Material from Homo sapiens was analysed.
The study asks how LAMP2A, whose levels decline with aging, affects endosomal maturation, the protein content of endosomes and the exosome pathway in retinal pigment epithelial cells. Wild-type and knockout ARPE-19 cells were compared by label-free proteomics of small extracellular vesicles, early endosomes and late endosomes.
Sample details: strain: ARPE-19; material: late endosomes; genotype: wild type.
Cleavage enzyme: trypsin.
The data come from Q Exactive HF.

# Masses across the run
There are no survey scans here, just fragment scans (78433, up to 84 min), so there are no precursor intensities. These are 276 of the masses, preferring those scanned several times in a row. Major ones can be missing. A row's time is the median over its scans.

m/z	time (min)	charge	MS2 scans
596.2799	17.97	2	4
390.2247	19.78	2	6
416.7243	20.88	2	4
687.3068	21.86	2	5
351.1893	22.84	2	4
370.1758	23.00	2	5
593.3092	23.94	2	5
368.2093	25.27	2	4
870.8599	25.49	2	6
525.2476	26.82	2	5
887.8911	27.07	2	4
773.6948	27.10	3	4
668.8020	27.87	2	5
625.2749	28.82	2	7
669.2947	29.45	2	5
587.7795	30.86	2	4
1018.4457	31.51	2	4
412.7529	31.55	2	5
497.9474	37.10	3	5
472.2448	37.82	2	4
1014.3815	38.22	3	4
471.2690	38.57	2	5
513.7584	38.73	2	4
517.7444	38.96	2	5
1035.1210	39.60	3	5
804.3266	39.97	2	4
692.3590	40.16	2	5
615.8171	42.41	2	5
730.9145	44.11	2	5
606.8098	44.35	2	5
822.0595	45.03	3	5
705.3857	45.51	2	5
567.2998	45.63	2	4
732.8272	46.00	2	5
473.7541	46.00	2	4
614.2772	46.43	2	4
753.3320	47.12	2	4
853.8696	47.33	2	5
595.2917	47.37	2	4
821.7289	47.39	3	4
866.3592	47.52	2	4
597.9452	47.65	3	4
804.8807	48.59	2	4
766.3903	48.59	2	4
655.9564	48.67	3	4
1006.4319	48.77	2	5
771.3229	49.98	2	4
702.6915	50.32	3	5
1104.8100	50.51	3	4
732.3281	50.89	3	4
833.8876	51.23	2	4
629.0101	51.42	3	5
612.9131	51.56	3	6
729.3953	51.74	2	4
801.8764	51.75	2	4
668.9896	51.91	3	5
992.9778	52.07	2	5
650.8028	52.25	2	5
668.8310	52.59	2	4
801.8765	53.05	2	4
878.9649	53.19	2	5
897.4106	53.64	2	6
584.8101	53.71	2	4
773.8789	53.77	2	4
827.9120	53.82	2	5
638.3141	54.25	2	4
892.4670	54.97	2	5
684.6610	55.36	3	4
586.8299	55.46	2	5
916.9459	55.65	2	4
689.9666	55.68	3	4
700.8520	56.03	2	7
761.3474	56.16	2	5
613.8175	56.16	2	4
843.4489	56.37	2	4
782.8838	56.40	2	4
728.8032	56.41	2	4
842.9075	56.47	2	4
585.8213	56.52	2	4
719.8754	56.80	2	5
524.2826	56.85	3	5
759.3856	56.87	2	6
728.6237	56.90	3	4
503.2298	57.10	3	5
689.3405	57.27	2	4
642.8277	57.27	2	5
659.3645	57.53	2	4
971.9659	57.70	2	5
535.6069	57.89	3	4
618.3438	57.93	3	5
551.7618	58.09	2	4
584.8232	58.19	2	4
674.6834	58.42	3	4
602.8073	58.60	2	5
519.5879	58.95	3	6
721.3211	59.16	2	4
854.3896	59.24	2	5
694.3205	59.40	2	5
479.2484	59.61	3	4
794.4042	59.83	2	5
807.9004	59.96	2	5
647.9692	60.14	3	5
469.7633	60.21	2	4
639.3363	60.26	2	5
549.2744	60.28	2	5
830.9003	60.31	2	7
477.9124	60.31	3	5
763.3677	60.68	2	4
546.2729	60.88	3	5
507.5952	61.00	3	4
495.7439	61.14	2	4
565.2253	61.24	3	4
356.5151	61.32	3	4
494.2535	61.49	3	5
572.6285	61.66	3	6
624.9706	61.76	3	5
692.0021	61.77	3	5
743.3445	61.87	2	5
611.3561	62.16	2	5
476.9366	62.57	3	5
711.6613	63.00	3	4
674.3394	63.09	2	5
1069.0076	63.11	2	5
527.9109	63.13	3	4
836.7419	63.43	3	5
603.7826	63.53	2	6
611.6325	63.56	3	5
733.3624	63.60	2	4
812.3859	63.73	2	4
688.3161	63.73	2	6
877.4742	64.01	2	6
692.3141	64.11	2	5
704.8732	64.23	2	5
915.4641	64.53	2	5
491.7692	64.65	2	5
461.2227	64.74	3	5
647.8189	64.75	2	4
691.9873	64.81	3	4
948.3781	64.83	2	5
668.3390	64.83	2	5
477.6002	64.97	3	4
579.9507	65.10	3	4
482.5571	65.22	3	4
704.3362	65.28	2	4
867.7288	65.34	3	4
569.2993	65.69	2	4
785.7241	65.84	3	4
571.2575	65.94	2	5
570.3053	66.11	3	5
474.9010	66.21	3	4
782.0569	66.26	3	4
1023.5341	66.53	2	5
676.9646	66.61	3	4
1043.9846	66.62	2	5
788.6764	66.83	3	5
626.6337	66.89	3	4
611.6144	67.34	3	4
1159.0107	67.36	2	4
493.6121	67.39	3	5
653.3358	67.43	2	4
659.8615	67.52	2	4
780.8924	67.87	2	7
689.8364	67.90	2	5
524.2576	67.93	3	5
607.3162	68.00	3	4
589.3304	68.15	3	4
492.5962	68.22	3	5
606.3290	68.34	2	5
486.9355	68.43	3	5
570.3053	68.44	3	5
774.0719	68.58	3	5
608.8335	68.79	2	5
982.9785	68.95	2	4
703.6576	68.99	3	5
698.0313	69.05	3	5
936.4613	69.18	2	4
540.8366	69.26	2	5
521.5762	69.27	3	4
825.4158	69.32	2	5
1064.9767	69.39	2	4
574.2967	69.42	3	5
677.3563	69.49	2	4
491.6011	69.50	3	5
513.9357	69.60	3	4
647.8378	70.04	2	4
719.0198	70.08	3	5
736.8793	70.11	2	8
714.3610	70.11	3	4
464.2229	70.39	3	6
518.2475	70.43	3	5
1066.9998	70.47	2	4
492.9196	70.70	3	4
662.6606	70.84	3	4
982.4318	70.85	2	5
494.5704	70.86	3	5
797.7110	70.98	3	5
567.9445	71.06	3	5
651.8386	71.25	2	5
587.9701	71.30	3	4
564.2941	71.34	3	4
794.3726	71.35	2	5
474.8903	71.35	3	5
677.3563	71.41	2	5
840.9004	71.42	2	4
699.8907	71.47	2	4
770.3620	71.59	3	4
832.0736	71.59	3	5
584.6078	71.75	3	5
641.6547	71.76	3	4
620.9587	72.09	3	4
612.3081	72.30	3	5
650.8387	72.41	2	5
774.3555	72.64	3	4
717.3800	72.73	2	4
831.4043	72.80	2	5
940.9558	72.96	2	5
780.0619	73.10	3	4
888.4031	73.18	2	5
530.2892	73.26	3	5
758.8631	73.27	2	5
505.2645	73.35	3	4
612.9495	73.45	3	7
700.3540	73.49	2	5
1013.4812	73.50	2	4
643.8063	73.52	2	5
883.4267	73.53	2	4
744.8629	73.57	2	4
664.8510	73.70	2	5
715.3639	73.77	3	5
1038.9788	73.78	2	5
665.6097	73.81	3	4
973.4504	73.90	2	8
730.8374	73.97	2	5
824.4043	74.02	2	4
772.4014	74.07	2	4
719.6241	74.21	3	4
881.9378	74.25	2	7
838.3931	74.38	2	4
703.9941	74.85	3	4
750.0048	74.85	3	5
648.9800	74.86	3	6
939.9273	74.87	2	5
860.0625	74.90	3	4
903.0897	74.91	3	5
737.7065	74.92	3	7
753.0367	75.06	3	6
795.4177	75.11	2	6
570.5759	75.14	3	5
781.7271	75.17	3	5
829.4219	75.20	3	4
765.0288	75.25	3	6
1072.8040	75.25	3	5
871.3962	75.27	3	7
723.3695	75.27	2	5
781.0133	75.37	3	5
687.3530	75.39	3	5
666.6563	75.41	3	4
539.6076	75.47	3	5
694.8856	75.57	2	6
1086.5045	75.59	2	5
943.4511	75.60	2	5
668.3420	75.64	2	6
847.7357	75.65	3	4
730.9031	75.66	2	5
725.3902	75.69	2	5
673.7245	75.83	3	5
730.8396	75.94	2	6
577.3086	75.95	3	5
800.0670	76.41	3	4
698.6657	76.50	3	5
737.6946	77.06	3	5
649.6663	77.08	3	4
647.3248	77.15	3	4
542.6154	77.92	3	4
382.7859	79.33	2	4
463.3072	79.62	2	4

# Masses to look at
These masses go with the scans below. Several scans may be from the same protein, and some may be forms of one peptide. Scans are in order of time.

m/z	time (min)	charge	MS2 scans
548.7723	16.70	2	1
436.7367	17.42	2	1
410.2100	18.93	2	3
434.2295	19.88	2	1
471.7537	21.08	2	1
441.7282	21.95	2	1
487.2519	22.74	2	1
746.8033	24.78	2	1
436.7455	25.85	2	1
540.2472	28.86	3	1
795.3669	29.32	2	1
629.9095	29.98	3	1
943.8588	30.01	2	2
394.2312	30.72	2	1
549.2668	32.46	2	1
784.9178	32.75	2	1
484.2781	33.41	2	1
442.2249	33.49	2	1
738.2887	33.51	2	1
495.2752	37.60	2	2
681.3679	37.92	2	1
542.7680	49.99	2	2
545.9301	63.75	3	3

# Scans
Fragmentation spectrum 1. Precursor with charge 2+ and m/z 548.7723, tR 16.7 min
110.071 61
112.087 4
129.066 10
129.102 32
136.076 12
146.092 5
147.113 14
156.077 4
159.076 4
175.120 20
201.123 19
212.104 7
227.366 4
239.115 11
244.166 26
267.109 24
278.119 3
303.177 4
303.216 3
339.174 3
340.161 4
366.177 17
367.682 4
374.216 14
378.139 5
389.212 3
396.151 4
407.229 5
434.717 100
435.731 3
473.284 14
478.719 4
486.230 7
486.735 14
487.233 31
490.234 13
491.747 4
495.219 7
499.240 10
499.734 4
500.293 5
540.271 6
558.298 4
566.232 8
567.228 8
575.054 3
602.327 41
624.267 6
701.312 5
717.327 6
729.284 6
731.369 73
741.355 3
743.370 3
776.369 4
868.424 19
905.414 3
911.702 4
Candidate: VEHEEVAQR, firm, 99%
Source protein: Transmembrane and coiled-coil domain-containing protein 3 (TMCO3, Q6UWJ1)
Identified fragments: immonium H 110.071, immonium R-NH3 112.087, y1 175.120, a2 201.123, internal EH-CO 239.115, internal EH 267.109, y2 303.177, b3 366.177, y3 374.216, internal EHE-H2O 378.139, internal EHE 396.151, y7++ 434.717, y4 473.284, y8-H2O++ 490.234, b4 495.219, y8++ 499.240, y5 602.327, b5 624.267, y6 731.369, b7-H2O 776.369, y7 868.424, b8-NH3 905.414

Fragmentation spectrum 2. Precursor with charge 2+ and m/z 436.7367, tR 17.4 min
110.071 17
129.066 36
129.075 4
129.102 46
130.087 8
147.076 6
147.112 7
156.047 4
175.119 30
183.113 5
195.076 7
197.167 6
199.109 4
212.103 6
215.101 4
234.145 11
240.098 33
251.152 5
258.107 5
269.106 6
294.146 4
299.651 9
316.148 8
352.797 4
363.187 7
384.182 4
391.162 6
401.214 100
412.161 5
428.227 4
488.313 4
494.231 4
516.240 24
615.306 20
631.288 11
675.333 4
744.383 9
Candidate: KLHMESK, firm, 99%
Source protein: Transmembrane and coiled-coil domain-containing protein 3 (TMCO3, Q6UWJ1)
Identified fragments: immonium H 110.071, y1-H2O 129.102, y1-NH3 130.087, y1 147.112, y2 234.145, y5++ 316.148, y3 363.187, parent-NH3++ 428.227, y4 494.231, y5 631.288, y6 744.383

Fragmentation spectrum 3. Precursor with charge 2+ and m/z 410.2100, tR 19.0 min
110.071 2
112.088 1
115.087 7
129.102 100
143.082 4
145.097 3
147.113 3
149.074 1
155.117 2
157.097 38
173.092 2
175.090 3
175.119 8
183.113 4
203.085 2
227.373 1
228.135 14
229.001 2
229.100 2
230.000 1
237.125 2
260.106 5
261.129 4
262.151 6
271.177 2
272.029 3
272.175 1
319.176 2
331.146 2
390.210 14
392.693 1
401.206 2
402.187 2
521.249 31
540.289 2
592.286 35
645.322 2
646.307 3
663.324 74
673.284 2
Candidate: GVAAMQSR, firm, 99%
Source protein: Transmembrane and coiled-coil domain-containing protein 3 (TMCO3, Q6UWJ1)
Identified fragments: immonium R-NH3 112.088, internal AA-CO 115.087, a2 129.102, internal AA 143.082, b2 157.097, internal AM-CO 175.090, y1 175.119, internal AM 203.085, b3 228.135, internal MQ 260.106, y4++ 261.129, y2 262.151, internal AMQ 331.146, y3 390.210, parent-H2O++ 401.206, y4 521.249, y5 592.286, y6 663.324

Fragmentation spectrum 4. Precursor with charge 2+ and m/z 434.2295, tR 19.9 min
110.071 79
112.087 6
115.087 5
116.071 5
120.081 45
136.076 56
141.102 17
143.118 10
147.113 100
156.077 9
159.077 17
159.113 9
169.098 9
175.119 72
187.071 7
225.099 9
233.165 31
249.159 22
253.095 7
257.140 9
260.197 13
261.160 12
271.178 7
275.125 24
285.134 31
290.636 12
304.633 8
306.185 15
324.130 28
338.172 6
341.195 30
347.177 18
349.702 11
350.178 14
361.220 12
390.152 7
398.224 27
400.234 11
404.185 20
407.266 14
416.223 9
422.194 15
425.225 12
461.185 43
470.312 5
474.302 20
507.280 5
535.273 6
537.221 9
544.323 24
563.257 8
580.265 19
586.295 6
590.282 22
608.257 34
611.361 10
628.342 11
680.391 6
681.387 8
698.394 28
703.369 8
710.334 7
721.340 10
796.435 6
Candidate: ADHHFIK, good, 90%
Source protein: Transmembrane and coiled-coil domain-containing protein 3 (TMCO3, Q6UWJ1)
Identified fragments: immonium H 110.071, immonium F 120.081, y1 147.113, a2 159.077, b2 187.071, internal DH-CO 225.099, internal FI-CO 233.165, internal DH 253.095, internal HF-CO 257.140, y2 260.197, internal FI 261.160, internal HH 275.125, internal HF 285.134, b5++ 304.633, b3 324.130, y5++ 341.195, internal DHH 390.152, y3 407.266, internal HHF 422.194, parent-H2O++ 425.225, b4 461.185, internal HHFI 535.273, internal DHHF 537.221, y4 544.323, a5 580.265, b5 608.257, y5 681.387, b6 721.340

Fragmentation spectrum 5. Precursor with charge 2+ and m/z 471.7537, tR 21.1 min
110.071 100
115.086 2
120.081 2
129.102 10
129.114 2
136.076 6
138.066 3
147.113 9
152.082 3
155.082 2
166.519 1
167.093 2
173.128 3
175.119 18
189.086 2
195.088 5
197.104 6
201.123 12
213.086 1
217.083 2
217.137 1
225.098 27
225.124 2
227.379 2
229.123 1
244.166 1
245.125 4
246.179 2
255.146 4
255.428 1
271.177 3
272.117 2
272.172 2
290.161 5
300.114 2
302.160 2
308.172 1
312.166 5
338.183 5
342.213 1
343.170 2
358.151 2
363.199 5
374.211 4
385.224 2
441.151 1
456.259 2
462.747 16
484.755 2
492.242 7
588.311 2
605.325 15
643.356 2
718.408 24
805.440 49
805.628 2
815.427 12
Candidate: HSIIETSR, firm, 99%
Source protein: Sodium-dependent glucose transporter 1 (MFSD4B, Q5TF39)
Identified fragments: immonium H 110.071, immonium R 129.114, internal SI-CO 173.128, y1 175.119, internal TS 189.086, a2 197.104, internal SI 201.123, b2 225.098, y2-NH3 245.125, b3 338.183, y3 363.199, parent-H2O++ 462.747, y4 492.242, y5 605.325, y6 718.408, y7 805.440

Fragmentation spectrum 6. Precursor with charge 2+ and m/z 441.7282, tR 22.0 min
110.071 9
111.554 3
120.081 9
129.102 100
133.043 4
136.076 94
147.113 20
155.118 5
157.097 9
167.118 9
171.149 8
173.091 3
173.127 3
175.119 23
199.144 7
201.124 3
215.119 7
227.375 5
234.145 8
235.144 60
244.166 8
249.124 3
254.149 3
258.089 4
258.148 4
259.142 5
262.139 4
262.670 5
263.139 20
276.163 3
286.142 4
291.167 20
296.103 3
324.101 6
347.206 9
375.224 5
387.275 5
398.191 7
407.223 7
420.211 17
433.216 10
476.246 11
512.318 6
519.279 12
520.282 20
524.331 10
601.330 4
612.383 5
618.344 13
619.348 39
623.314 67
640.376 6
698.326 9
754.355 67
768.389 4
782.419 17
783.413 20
Candidate: KMFEATR, firm, 99%
Source protein: Vesicle transport protein SFT2A (SFT2D1, Q8WV19)
Identified fragments: immonium F 120.081, y1 175.119, y2-NH3 259.142, y3 347.206, parent-NH3++ 433.216, y4 476.246, y5 623.314, y6 754.355

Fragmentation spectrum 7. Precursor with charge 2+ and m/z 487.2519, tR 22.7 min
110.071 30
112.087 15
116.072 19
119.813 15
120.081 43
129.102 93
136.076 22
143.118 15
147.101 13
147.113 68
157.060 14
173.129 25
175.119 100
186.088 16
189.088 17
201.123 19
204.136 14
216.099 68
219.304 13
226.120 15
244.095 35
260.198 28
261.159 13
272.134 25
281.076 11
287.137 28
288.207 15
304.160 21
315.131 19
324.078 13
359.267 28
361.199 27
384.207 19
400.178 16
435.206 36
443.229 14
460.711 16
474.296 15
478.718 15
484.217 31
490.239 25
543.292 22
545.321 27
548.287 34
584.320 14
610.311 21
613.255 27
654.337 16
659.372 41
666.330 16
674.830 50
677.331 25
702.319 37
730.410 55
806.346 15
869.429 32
Candidate: NEANADVLK, firm, 99%
Source protein: RELT-like protein 1 (RELL1, Q8IUW5)
Identified fragments: y1-H2O 129.102, y1 147.113, a2 216.099, b2 244.095, y2 260.198, a3 287.137, b3 315.131, y3 359.267, y4 474.296, y5 545.321, y6 659.372, y7 730.410

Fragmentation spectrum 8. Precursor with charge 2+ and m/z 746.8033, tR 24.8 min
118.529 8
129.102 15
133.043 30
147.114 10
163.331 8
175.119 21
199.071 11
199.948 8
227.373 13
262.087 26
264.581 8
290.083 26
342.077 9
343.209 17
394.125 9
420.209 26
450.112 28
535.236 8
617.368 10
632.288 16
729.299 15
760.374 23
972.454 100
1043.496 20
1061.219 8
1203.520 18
Candidate: C(cam)EC(cam)APDC(cam)SGLPAR, firm, 99%
Source protein: Follistatin-related protein 3 (FSTL3, O95633)
Identified fragments: a1 133.043, y1 175.119, a2 262.087, b2 290.083, y3 343.209, b3 450.112, y7 760.374, y9 972.454, y10 1043.496, y11 1203.520

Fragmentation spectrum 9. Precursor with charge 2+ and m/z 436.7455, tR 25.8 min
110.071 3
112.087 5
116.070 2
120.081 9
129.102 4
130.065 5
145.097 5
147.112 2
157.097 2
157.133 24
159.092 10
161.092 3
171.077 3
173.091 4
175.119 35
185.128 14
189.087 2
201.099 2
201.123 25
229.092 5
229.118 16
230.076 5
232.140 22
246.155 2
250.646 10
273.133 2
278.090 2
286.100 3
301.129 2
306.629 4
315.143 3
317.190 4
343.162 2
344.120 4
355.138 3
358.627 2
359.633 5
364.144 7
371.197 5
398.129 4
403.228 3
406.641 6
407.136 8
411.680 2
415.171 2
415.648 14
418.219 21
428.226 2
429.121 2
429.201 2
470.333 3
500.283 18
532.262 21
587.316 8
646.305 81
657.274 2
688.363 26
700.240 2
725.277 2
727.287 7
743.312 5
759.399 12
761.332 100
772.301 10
Candidate: LATSPLDR, firm, 99%
Source protein: Sodium-dependent glucose transporter 1 (MFSD4B, Q5TF39)
Identified fragments: immonium R-NH3 112.087, a2 157.133, y1 175.119, b2 185.128, y4++ 250.646, y7-H2O++ 371.197, y3 403.228, y4 500.283, y5 587.316, y6 688.363, y7 759.399
Likely co-fragmented peptide: LDNNWGR, 2+, precursor 437.71. Ions: b2 229.118, y2 232.140, b3 343.162, y3 418.219, y4 532.262, y5 646.305, y6 761.332

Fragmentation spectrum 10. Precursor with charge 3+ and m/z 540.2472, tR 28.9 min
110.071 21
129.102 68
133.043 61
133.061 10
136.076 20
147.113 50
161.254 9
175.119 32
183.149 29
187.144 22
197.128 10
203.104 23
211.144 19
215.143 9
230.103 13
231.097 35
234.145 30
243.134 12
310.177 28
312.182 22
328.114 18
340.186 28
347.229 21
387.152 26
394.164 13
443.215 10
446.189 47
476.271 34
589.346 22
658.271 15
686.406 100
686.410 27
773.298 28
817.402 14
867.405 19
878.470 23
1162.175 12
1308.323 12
Candidate: SKDDPDDC(cam)PIELSK, firm, 99%
Source protein: Ventricular zone-expressed PH domain-containing protein homolog 1 (VEPH1, Q14D04)
Identified fragments: y1-H2O 129.102, immonium C(cam) 133.043, y1 147.113, y2 234.145, internal DDP 328.114, internal PIE 340.186, y3 347.229, b7++ 387.152, b4 446.189, y4 476.271, b6 658.271, y6 686.406, b7 773.298

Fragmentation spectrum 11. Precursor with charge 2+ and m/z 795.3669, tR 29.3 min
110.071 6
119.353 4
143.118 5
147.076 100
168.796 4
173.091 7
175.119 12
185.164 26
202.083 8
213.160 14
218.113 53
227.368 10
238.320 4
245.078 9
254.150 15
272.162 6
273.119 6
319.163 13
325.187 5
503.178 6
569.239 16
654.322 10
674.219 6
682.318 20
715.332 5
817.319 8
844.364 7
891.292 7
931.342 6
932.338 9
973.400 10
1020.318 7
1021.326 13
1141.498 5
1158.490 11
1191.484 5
Candidate: VLSGQDDEEQGLTAQ, firm, 99%
Source protein: Vesicle transport protein SFT2A (SFT2D1, Q8WV19)
Identified fragments: y1 147.076, internal TA 173.091, a2 185.164, b2 213.160, y2 218.113, internal DE 245.078, internal GLT-H2O 254.150, internal GLT 272.162, internal SGQ 273.119, y3 319.163, b7 715.332, b8 844.364, b9 973.400, b11 1158.490

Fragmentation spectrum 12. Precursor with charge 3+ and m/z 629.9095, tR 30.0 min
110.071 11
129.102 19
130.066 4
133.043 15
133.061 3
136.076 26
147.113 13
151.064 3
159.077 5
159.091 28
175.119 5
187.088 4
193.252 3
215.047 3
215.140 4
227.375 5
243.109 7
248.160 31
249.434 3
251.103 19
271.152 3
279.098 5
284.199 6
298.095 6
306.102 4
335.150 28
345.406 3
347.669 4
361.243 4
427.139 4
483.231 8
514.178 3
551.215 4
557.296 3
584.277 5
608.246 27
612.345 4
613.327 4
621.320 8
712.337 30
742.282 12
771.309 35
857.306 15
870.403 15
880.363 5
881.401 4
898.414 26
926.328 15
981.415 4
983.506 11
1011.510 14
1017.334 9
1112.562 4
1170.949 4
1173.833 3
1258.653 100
Candidate: HC(cam)ESDLDC(cam)VYGTDC(cam)R via the M+1 peak, firm, 99%
Source protein: Divergent protein kinase domain 1A (DIPK1A, Q5T7M9)
Identified fragments: immonium H 110.071, immonium C(cam) 133.043, immonium Y 136.076, y1 175.119, b2 298.095, b5-H2O++ 306.102, y2 335.150, b3 427.139, b4 514.178, y5 608.246, b6 742.282, y6 771.309, b7 857.306, b8 1017.334

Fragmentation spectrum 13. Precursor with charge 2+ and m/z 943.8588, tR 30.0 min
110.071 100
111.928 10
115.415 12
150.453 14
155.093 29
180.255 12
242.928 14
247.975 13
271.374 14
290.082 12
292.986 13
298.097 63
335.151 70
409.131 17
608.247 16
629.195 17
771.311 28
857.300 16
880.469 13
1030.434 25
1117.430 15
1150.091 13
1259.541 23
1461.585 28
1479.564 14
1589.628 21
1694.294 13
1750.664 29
Candidate: HC(cam)ESDLDC(cam)VYGTDC(cam)R, good, 90%
Source protein: Divergent protein kinase domain 1A (DIPK1A, Q5T7M9)
Identified fragments: immonium H 110.071, internal C(cam)E 290.082, b2 298.097, y2 335.151, b3-H2O 409.131, y5 608.247, b5 629.195, y6 771.311, y13 1589.628

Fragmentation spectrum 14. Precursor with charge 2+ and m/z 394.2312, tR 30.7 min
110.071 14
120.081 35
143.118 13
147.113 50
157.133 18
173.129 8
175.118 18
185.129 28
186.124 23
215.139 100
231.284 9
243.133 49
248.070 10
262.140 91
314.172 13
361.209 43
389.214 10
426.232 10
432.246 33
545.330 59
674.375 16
Candidate: LELAVDK, firm, 99%
Source protein: Pannexin-1 (PANX1, Q96RD7)
Identified fragments: y1 147.113, internal LA-CO 157.133, internal LA 185.129, a2 215.139, b2 243.133, y2 262.140, internal ELA 314.172, y3 361.209, y4 432.246, y5 545.330, y6 674.375

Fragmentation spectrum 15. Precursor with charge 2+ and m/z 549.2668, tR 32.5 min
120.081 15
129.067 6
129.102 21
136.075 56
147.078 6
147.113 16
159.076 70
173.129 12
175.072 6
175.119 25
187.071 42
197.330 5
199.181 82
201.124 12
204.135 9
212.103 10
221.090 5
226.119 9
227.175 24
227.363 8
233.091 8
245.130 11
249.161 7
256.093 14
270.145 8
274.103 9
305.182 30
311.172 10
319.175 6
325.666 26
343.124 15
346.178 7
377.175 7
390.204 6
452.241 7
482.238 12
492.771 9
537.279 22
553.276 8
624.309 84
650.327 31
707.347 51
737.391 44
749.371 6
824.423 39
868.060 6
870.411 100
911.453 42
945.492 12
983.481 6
Candidate: DASSLSFNTR, firm, 99%
Source protein: Vesicle transport protein SFT2A (SFT2D1, Q8WV19)
Identified fragments: immonium F 120.081, a2 159.076, y1 175.119, b2 187.071, b3-H2O 256.093, b3 274.103, b4-H2O 343.124, y3 390.204, y4 537.279, y5 624.309, y6 737.391, y7 824.423, y8 911.453

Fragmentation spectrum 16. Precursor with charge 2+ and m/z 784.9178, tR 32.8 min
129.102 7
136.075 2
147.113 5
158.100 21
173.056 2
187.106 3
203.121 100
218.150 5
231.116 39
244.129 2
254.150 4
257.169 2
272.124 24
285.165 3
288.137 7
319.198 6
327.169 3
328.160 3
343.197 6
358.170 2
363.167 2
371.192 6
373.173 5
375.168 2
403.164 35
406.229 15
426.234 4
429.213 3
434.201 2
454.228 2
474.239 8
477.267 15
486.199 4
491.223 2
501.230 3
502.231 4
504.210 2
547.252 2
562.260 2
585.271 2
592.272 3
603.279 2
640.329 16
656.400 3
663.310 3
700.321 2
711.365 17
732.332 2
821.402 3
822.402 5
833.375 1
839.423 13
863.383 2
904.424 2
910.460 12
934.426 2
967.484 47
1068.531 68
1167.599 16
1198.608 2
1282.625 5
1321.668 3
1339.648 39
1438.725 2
Candidate: ATVVNQDGQPLIEGK, tentative, 60% / something else, tentative, 40%
Source protein: Ventricular zone-expressed PH domain-containing protein homolog 1 (VEPH1, Q14D04), if the peptide is right
Identified fragments: y1-H2O 129.102, y1 147.113, y2-NH3 187.106, b3-H2O 254.150, y12-H2O++ 640.329, y6 656.400, y11 1198.608
Likely co-fragmented peptide: MVGDVTGAQAYASTAK, 2+, precursor 785.38. Ions: y2 218.150, b2 231.116, b3 288.137, y3 319.198, b4 403.164, y4 406.229, y5 477.267, b5 502.231, b6 603.279, y7 711.365, y8 839.423, y9 910.460, y10 967.484, y11 1068.531, y12 1167.599, y13 1282.625, y14 1339.648, y15 1438.725

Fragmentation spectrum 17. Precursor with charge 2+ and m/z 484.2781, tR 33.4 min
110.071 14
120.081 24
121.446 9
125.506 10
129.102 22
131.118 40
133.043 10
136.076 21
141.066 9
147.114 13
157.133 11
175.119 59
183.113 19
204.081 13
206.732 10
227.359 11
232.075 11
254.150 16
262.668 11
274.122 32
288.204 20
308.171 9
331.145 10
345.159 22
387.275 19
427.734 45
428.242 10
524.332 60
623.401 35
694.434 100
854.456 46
Candidate: LC(cam)AVHVIR, firm, 99%
Source protein: AP-1 complex subunit gamma-1 (AP1G1, O43747)
Identified fragments: immonium H 110.071, immonium C(cam) 133.043, y1 175.119, internal C(cam)A-CO 204.081, internal C(cam)A 232.075, y4++ 262.668, b2 274.122, y2 288.204, internal AVH 308.171, internal C(cam)AV 331.145, b3 345.159, y3 387.275, y7++ 427.734, y4 524.332, y5 623.401, y6 694.434, y7 854.456

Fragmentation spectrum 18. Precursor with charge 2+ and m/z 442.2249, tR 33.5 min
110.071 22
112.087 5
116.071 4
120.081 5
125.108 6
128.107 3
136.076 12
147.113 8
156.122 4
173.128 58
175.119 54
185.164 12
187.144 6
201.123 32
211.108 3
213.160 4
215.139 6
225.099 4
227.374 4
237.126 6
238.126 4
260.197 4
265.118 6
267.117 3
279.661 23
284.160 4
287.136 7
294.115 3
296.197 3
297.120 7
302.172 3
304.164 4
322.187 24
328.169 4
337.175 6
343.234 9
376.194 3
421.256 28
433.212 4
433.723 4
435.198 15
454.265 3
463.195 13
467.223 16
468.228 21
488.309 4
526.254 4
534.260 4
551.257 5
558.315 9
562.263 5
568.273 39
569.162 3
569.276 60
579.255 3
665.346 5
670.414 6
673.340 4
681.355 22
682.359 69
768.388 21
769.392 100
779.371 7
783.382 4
Candidate: (pyro)-QVDHVFR, firm, 99%
Source protein: RAD50-interacting protein 1 (RINT1, Q6NUQ1)
Identified fragments: immonium H 110.071, immonium R-NH3 112.087, immonium F 120.081, y1 175.119, b2 211.108, y4++ 279.661, y2 322.187, y5-H2O++ 328.169, y5++ 337.175, y3 421.256, a4 435.198, b4 463.195, y4 558.315, b5 562.263, y5 673.340
Likely co-fragmented peptide: LSLTYER, 2+, precursor 441.24. Ions: b2 201.123, y2 304.164, y3 467.223, y4 568.273, y5 681.355, y6 768.388

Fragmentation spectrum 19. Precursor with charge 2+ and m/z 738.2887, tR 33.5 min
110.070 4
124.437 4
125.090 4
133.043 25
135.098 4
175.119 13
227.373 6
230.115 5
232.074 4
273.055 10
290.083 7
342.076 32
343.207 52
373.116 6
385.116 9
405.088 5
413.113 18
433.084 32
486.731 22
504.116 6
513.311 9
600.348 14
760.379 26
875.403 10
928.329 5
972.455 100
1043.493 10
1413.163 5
Against scan 8, the neutral mass is about 17.03 Da lighter. The peaks in common include that scan's y1, y3, y7, y9 and y10. Shifted by that mass: scan 8's b2 to 273.055, b3 to 433.084.
Candidate: C(pyrocam)EC(cam)APDC(cam)SGLPAR, fair, 75% / something else, speculative, 25%
Source protein: Follistatin-related protein 3 (FSTL3, O95633), if the peptide is right
Identified fragments: immonium C(cam) 133.043, y1 175.119, internal C(cam)A 232.074, b2 273.055, y3 343.207, internal PDC(cam) 373.116, a3 405.088, b3 433.084, y9++ 486.731, b4 504.116, y5 513.311, y6 600.348, y7 760.379, y8 875.403, y9 972.455, y10 1043.493

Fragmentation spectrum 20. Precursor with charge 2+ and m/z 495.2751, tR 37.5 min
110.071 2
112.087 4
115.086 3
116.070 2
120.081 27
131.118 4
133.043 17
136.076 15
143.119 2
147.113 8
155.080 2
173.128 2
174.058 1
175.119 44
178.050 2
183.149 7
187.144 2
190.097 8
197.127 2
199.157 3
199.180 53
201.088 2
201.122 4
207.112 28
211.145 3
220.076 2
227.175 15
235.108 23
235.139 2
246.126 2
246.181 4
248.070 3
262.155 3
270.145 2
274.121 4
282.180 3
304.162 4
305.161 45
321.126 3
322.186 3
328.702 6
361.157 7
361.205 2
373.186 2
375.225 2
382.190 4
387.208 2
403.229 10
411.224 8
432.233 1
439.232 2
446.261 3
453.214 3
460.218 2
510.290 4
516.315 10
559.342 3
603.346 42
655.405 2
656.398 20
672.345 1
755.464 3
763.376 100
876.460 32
Candidate: ILC(cam)SLVER, firm, 99%
Source protein: Transmembrane protein 168 (TMEM168, Q9H0V1)
Identified fragments: immonium R-NH3 112.087, immonium C(cam) 133.043, internal SL-CO 173.128, y1 175.119, a2 199.180, internal SL 201.122, internal C(cam)S-CO 220.076, b2 227.175, internal LC(cam)-CO 246.126, internal C(cam)S 248.070, internal LC(cam) 274.121, y2 304.162, y6-H2O++ 373.186, y6++ 382.190, b3 387.208, y3 403.229, y4 516.315, y5 603.346, y6 763.376, y7 876.460

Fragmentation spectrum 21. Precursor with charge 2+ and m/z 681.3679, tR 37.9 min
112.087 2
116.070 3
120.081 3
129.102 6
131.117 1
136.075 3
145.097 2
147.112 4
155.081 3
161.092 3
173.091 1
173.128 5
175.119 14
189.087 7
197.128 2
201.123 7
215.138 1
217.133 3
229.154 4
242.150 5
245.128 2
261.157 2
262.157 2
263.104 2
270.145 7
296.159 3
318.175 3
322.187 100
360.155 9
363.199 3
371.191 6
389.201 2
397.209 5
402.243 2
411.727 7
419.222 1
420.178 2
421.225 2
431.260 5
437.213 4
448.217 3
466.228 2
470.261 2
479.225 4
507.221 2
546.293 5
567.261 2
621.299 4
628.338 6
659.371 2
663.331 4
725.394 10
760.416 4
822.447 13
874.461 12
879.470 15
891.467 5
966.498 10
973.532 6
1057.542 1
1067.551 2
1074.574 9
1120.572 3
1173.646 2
Candidate: STVTVNTIDLGNK, firm, 99%
Source protein: Inositol 1,4,5-trisphosphate-gated calcium channel ITPR2 (ITPR2, Q14571)
Identified fragments: y1-H2O 129.102, y1 147.112, a2 161.092, b2 189.087, y2 261.157, b3-H2O 270.145, y3 318.175, b4-H2O 371.191, b4 389.201, y4 431.260, b5-H2O 470.261, y5 546.293, y6 659.371, y7 760.416, y8 874.461, y9 973.532, y10-NH3 1057.542, y10 1074.574, y11 1173.646

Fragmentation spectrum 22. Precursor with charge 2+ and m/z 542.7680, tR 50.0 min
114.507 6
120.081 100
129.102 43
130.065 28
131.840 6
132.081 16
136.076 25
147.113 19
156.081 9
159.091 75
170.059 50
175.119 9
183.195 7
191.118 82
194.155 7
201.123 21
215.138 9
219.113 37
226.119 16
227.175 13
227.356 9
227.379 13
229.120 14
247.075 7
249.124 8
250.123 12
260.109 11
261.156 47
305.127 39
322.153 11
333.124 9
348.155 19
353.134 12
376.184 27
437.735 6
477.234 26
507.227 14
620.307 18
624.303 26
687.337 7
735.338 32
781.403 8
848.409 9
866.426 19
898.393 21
Candidate: AFEIFTDNK, firm, 99%
Source protein: Ventricular zone-expressed PH domain-containing protein homolog 1 (VEPH1, Q14D04)
Identified fragments: immonium F 120.081, y1-H2O 129.102, y1 147.113, a2 191.118, b2 219.113, internal FT 249.124, y2 261.156, b3 348.155, y3 376.184, y4 477.234, y5 624.303, y7-H2O 848.409, y7 866.426

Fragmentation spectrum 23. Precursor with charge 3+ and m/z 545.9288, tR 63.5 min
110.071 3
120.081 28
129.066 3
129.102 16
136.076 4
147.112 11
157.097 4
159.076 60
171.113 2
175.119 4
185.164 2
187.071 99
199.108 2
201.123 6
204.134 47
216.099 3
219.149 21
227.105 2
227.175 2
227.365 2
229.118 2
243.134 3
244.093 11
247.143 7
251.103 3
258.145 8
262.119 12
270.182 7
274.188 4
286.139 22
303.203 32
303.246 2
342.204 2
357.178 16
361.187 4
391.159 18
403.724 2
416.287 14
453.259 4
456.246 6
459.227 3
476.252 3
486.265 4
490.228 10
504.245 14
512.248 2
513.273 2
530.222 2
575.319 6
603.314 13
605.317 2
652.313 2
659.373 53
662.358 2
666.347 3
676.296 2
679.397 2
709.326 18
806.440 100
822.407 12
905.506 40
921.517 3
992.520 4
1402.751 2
Candidate: not identified
Several fragments fit a peptide of similar m/z: GEVFNELVGK, 2+, precursor 546.29. Ions: y1 147.112, b2 187.071, y2 204.134, b3 286.139, y3 303.203, y4 416.287, y6 659.373, b6 676.296, y7 806.440, y8 905.506

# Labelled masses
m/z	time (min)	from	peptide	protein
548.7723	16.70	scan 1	VEHEEVAQR	TMCO3
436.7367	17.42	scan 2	KLHMESK	TMCO3
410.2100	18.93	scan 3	GVAAMQSR	TMCO3
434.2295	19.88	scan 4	ADHHFIK	TMCO3
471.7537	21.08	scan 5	HSIIETSR	MFSD4B
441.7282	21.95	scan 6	KMFEATR	SFT2D1
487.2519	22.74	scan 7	NEANADVLK	RELL1
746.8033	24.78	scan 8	C(cam)EC(cam)APDC(cam)SGLPAR	FSTL3
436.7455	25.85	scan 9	LATSPLDR	MFSD4B
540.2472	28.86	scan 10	SKDDPDDC(cam)PIELSK	VEPH1
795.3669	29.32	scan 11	VLSGQDDEEQGLTAQ	SFT2D1
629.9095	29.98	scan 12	HC(cam)ESDLDC(cam)VYGTDC(cam)R via the M+1 peak	DIPK1A
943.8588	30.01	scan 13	HC(cam)ESDLDC(cam)VYGTDC(cam)R	DIPK1A
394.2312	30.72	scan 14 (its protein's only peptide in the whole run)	LELAVDK	PANX1 (rests on one peptide)
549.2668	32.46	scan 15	DASSLSFNTR	SFT2D1
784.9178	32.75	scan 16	ATVVNQDGQPLIEGK (uncertain)	VEPH1, if the peptide is right
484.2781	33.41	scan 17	LC(cam)AVHVIR	AP1G1
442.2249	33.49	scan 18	(pyro)-QVDHVFR	RINT1
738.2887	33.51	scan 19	C(pyrocam)EC(cam)APDC(cam)SGLPAR (uncertain)	FSTL3, if the peptide is right
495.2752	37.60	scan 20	ILC(cam)SLVER	TMEM168
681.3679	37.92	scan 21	STVTVNTIDLGNK	ITPR2
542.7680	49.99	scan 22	AFEIFTDNK	VEPH1
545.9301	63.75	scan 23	not assigned	-

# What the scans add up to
- Scans 1, 2, 3 and 4: 4 peptides of Transmembrane and coiled-coil domain-containing protein 3 (TMCO3, Q6UWJ1). These scans cover residues 23-31, 40-47, 266-272 and 488-494 of its 677 residues.
- Scans 5 and 9: 2 peptides of Sodium-dependent glucose transporter 1 (MFSD4B, Q5TF39). These scans cover residues 407-414 and 465-472 of its 518 residues.
- Scans 6, 11 and 15: 3 peptides of Vesicle transport protein SFT2A (SFT2D1, Q8WV19). These scans cover residues 7-21, 24-33 and 91-97 of its 159 residues.
- Scans 10 and 22: 2 peptides of Ventricular zone-expressed PH domain-containing protein homolog 1 (VEPH1, Q14D04). These scans cover residues 755-768 and 787-795 of its 833 residues. Scan 16 may belong here too.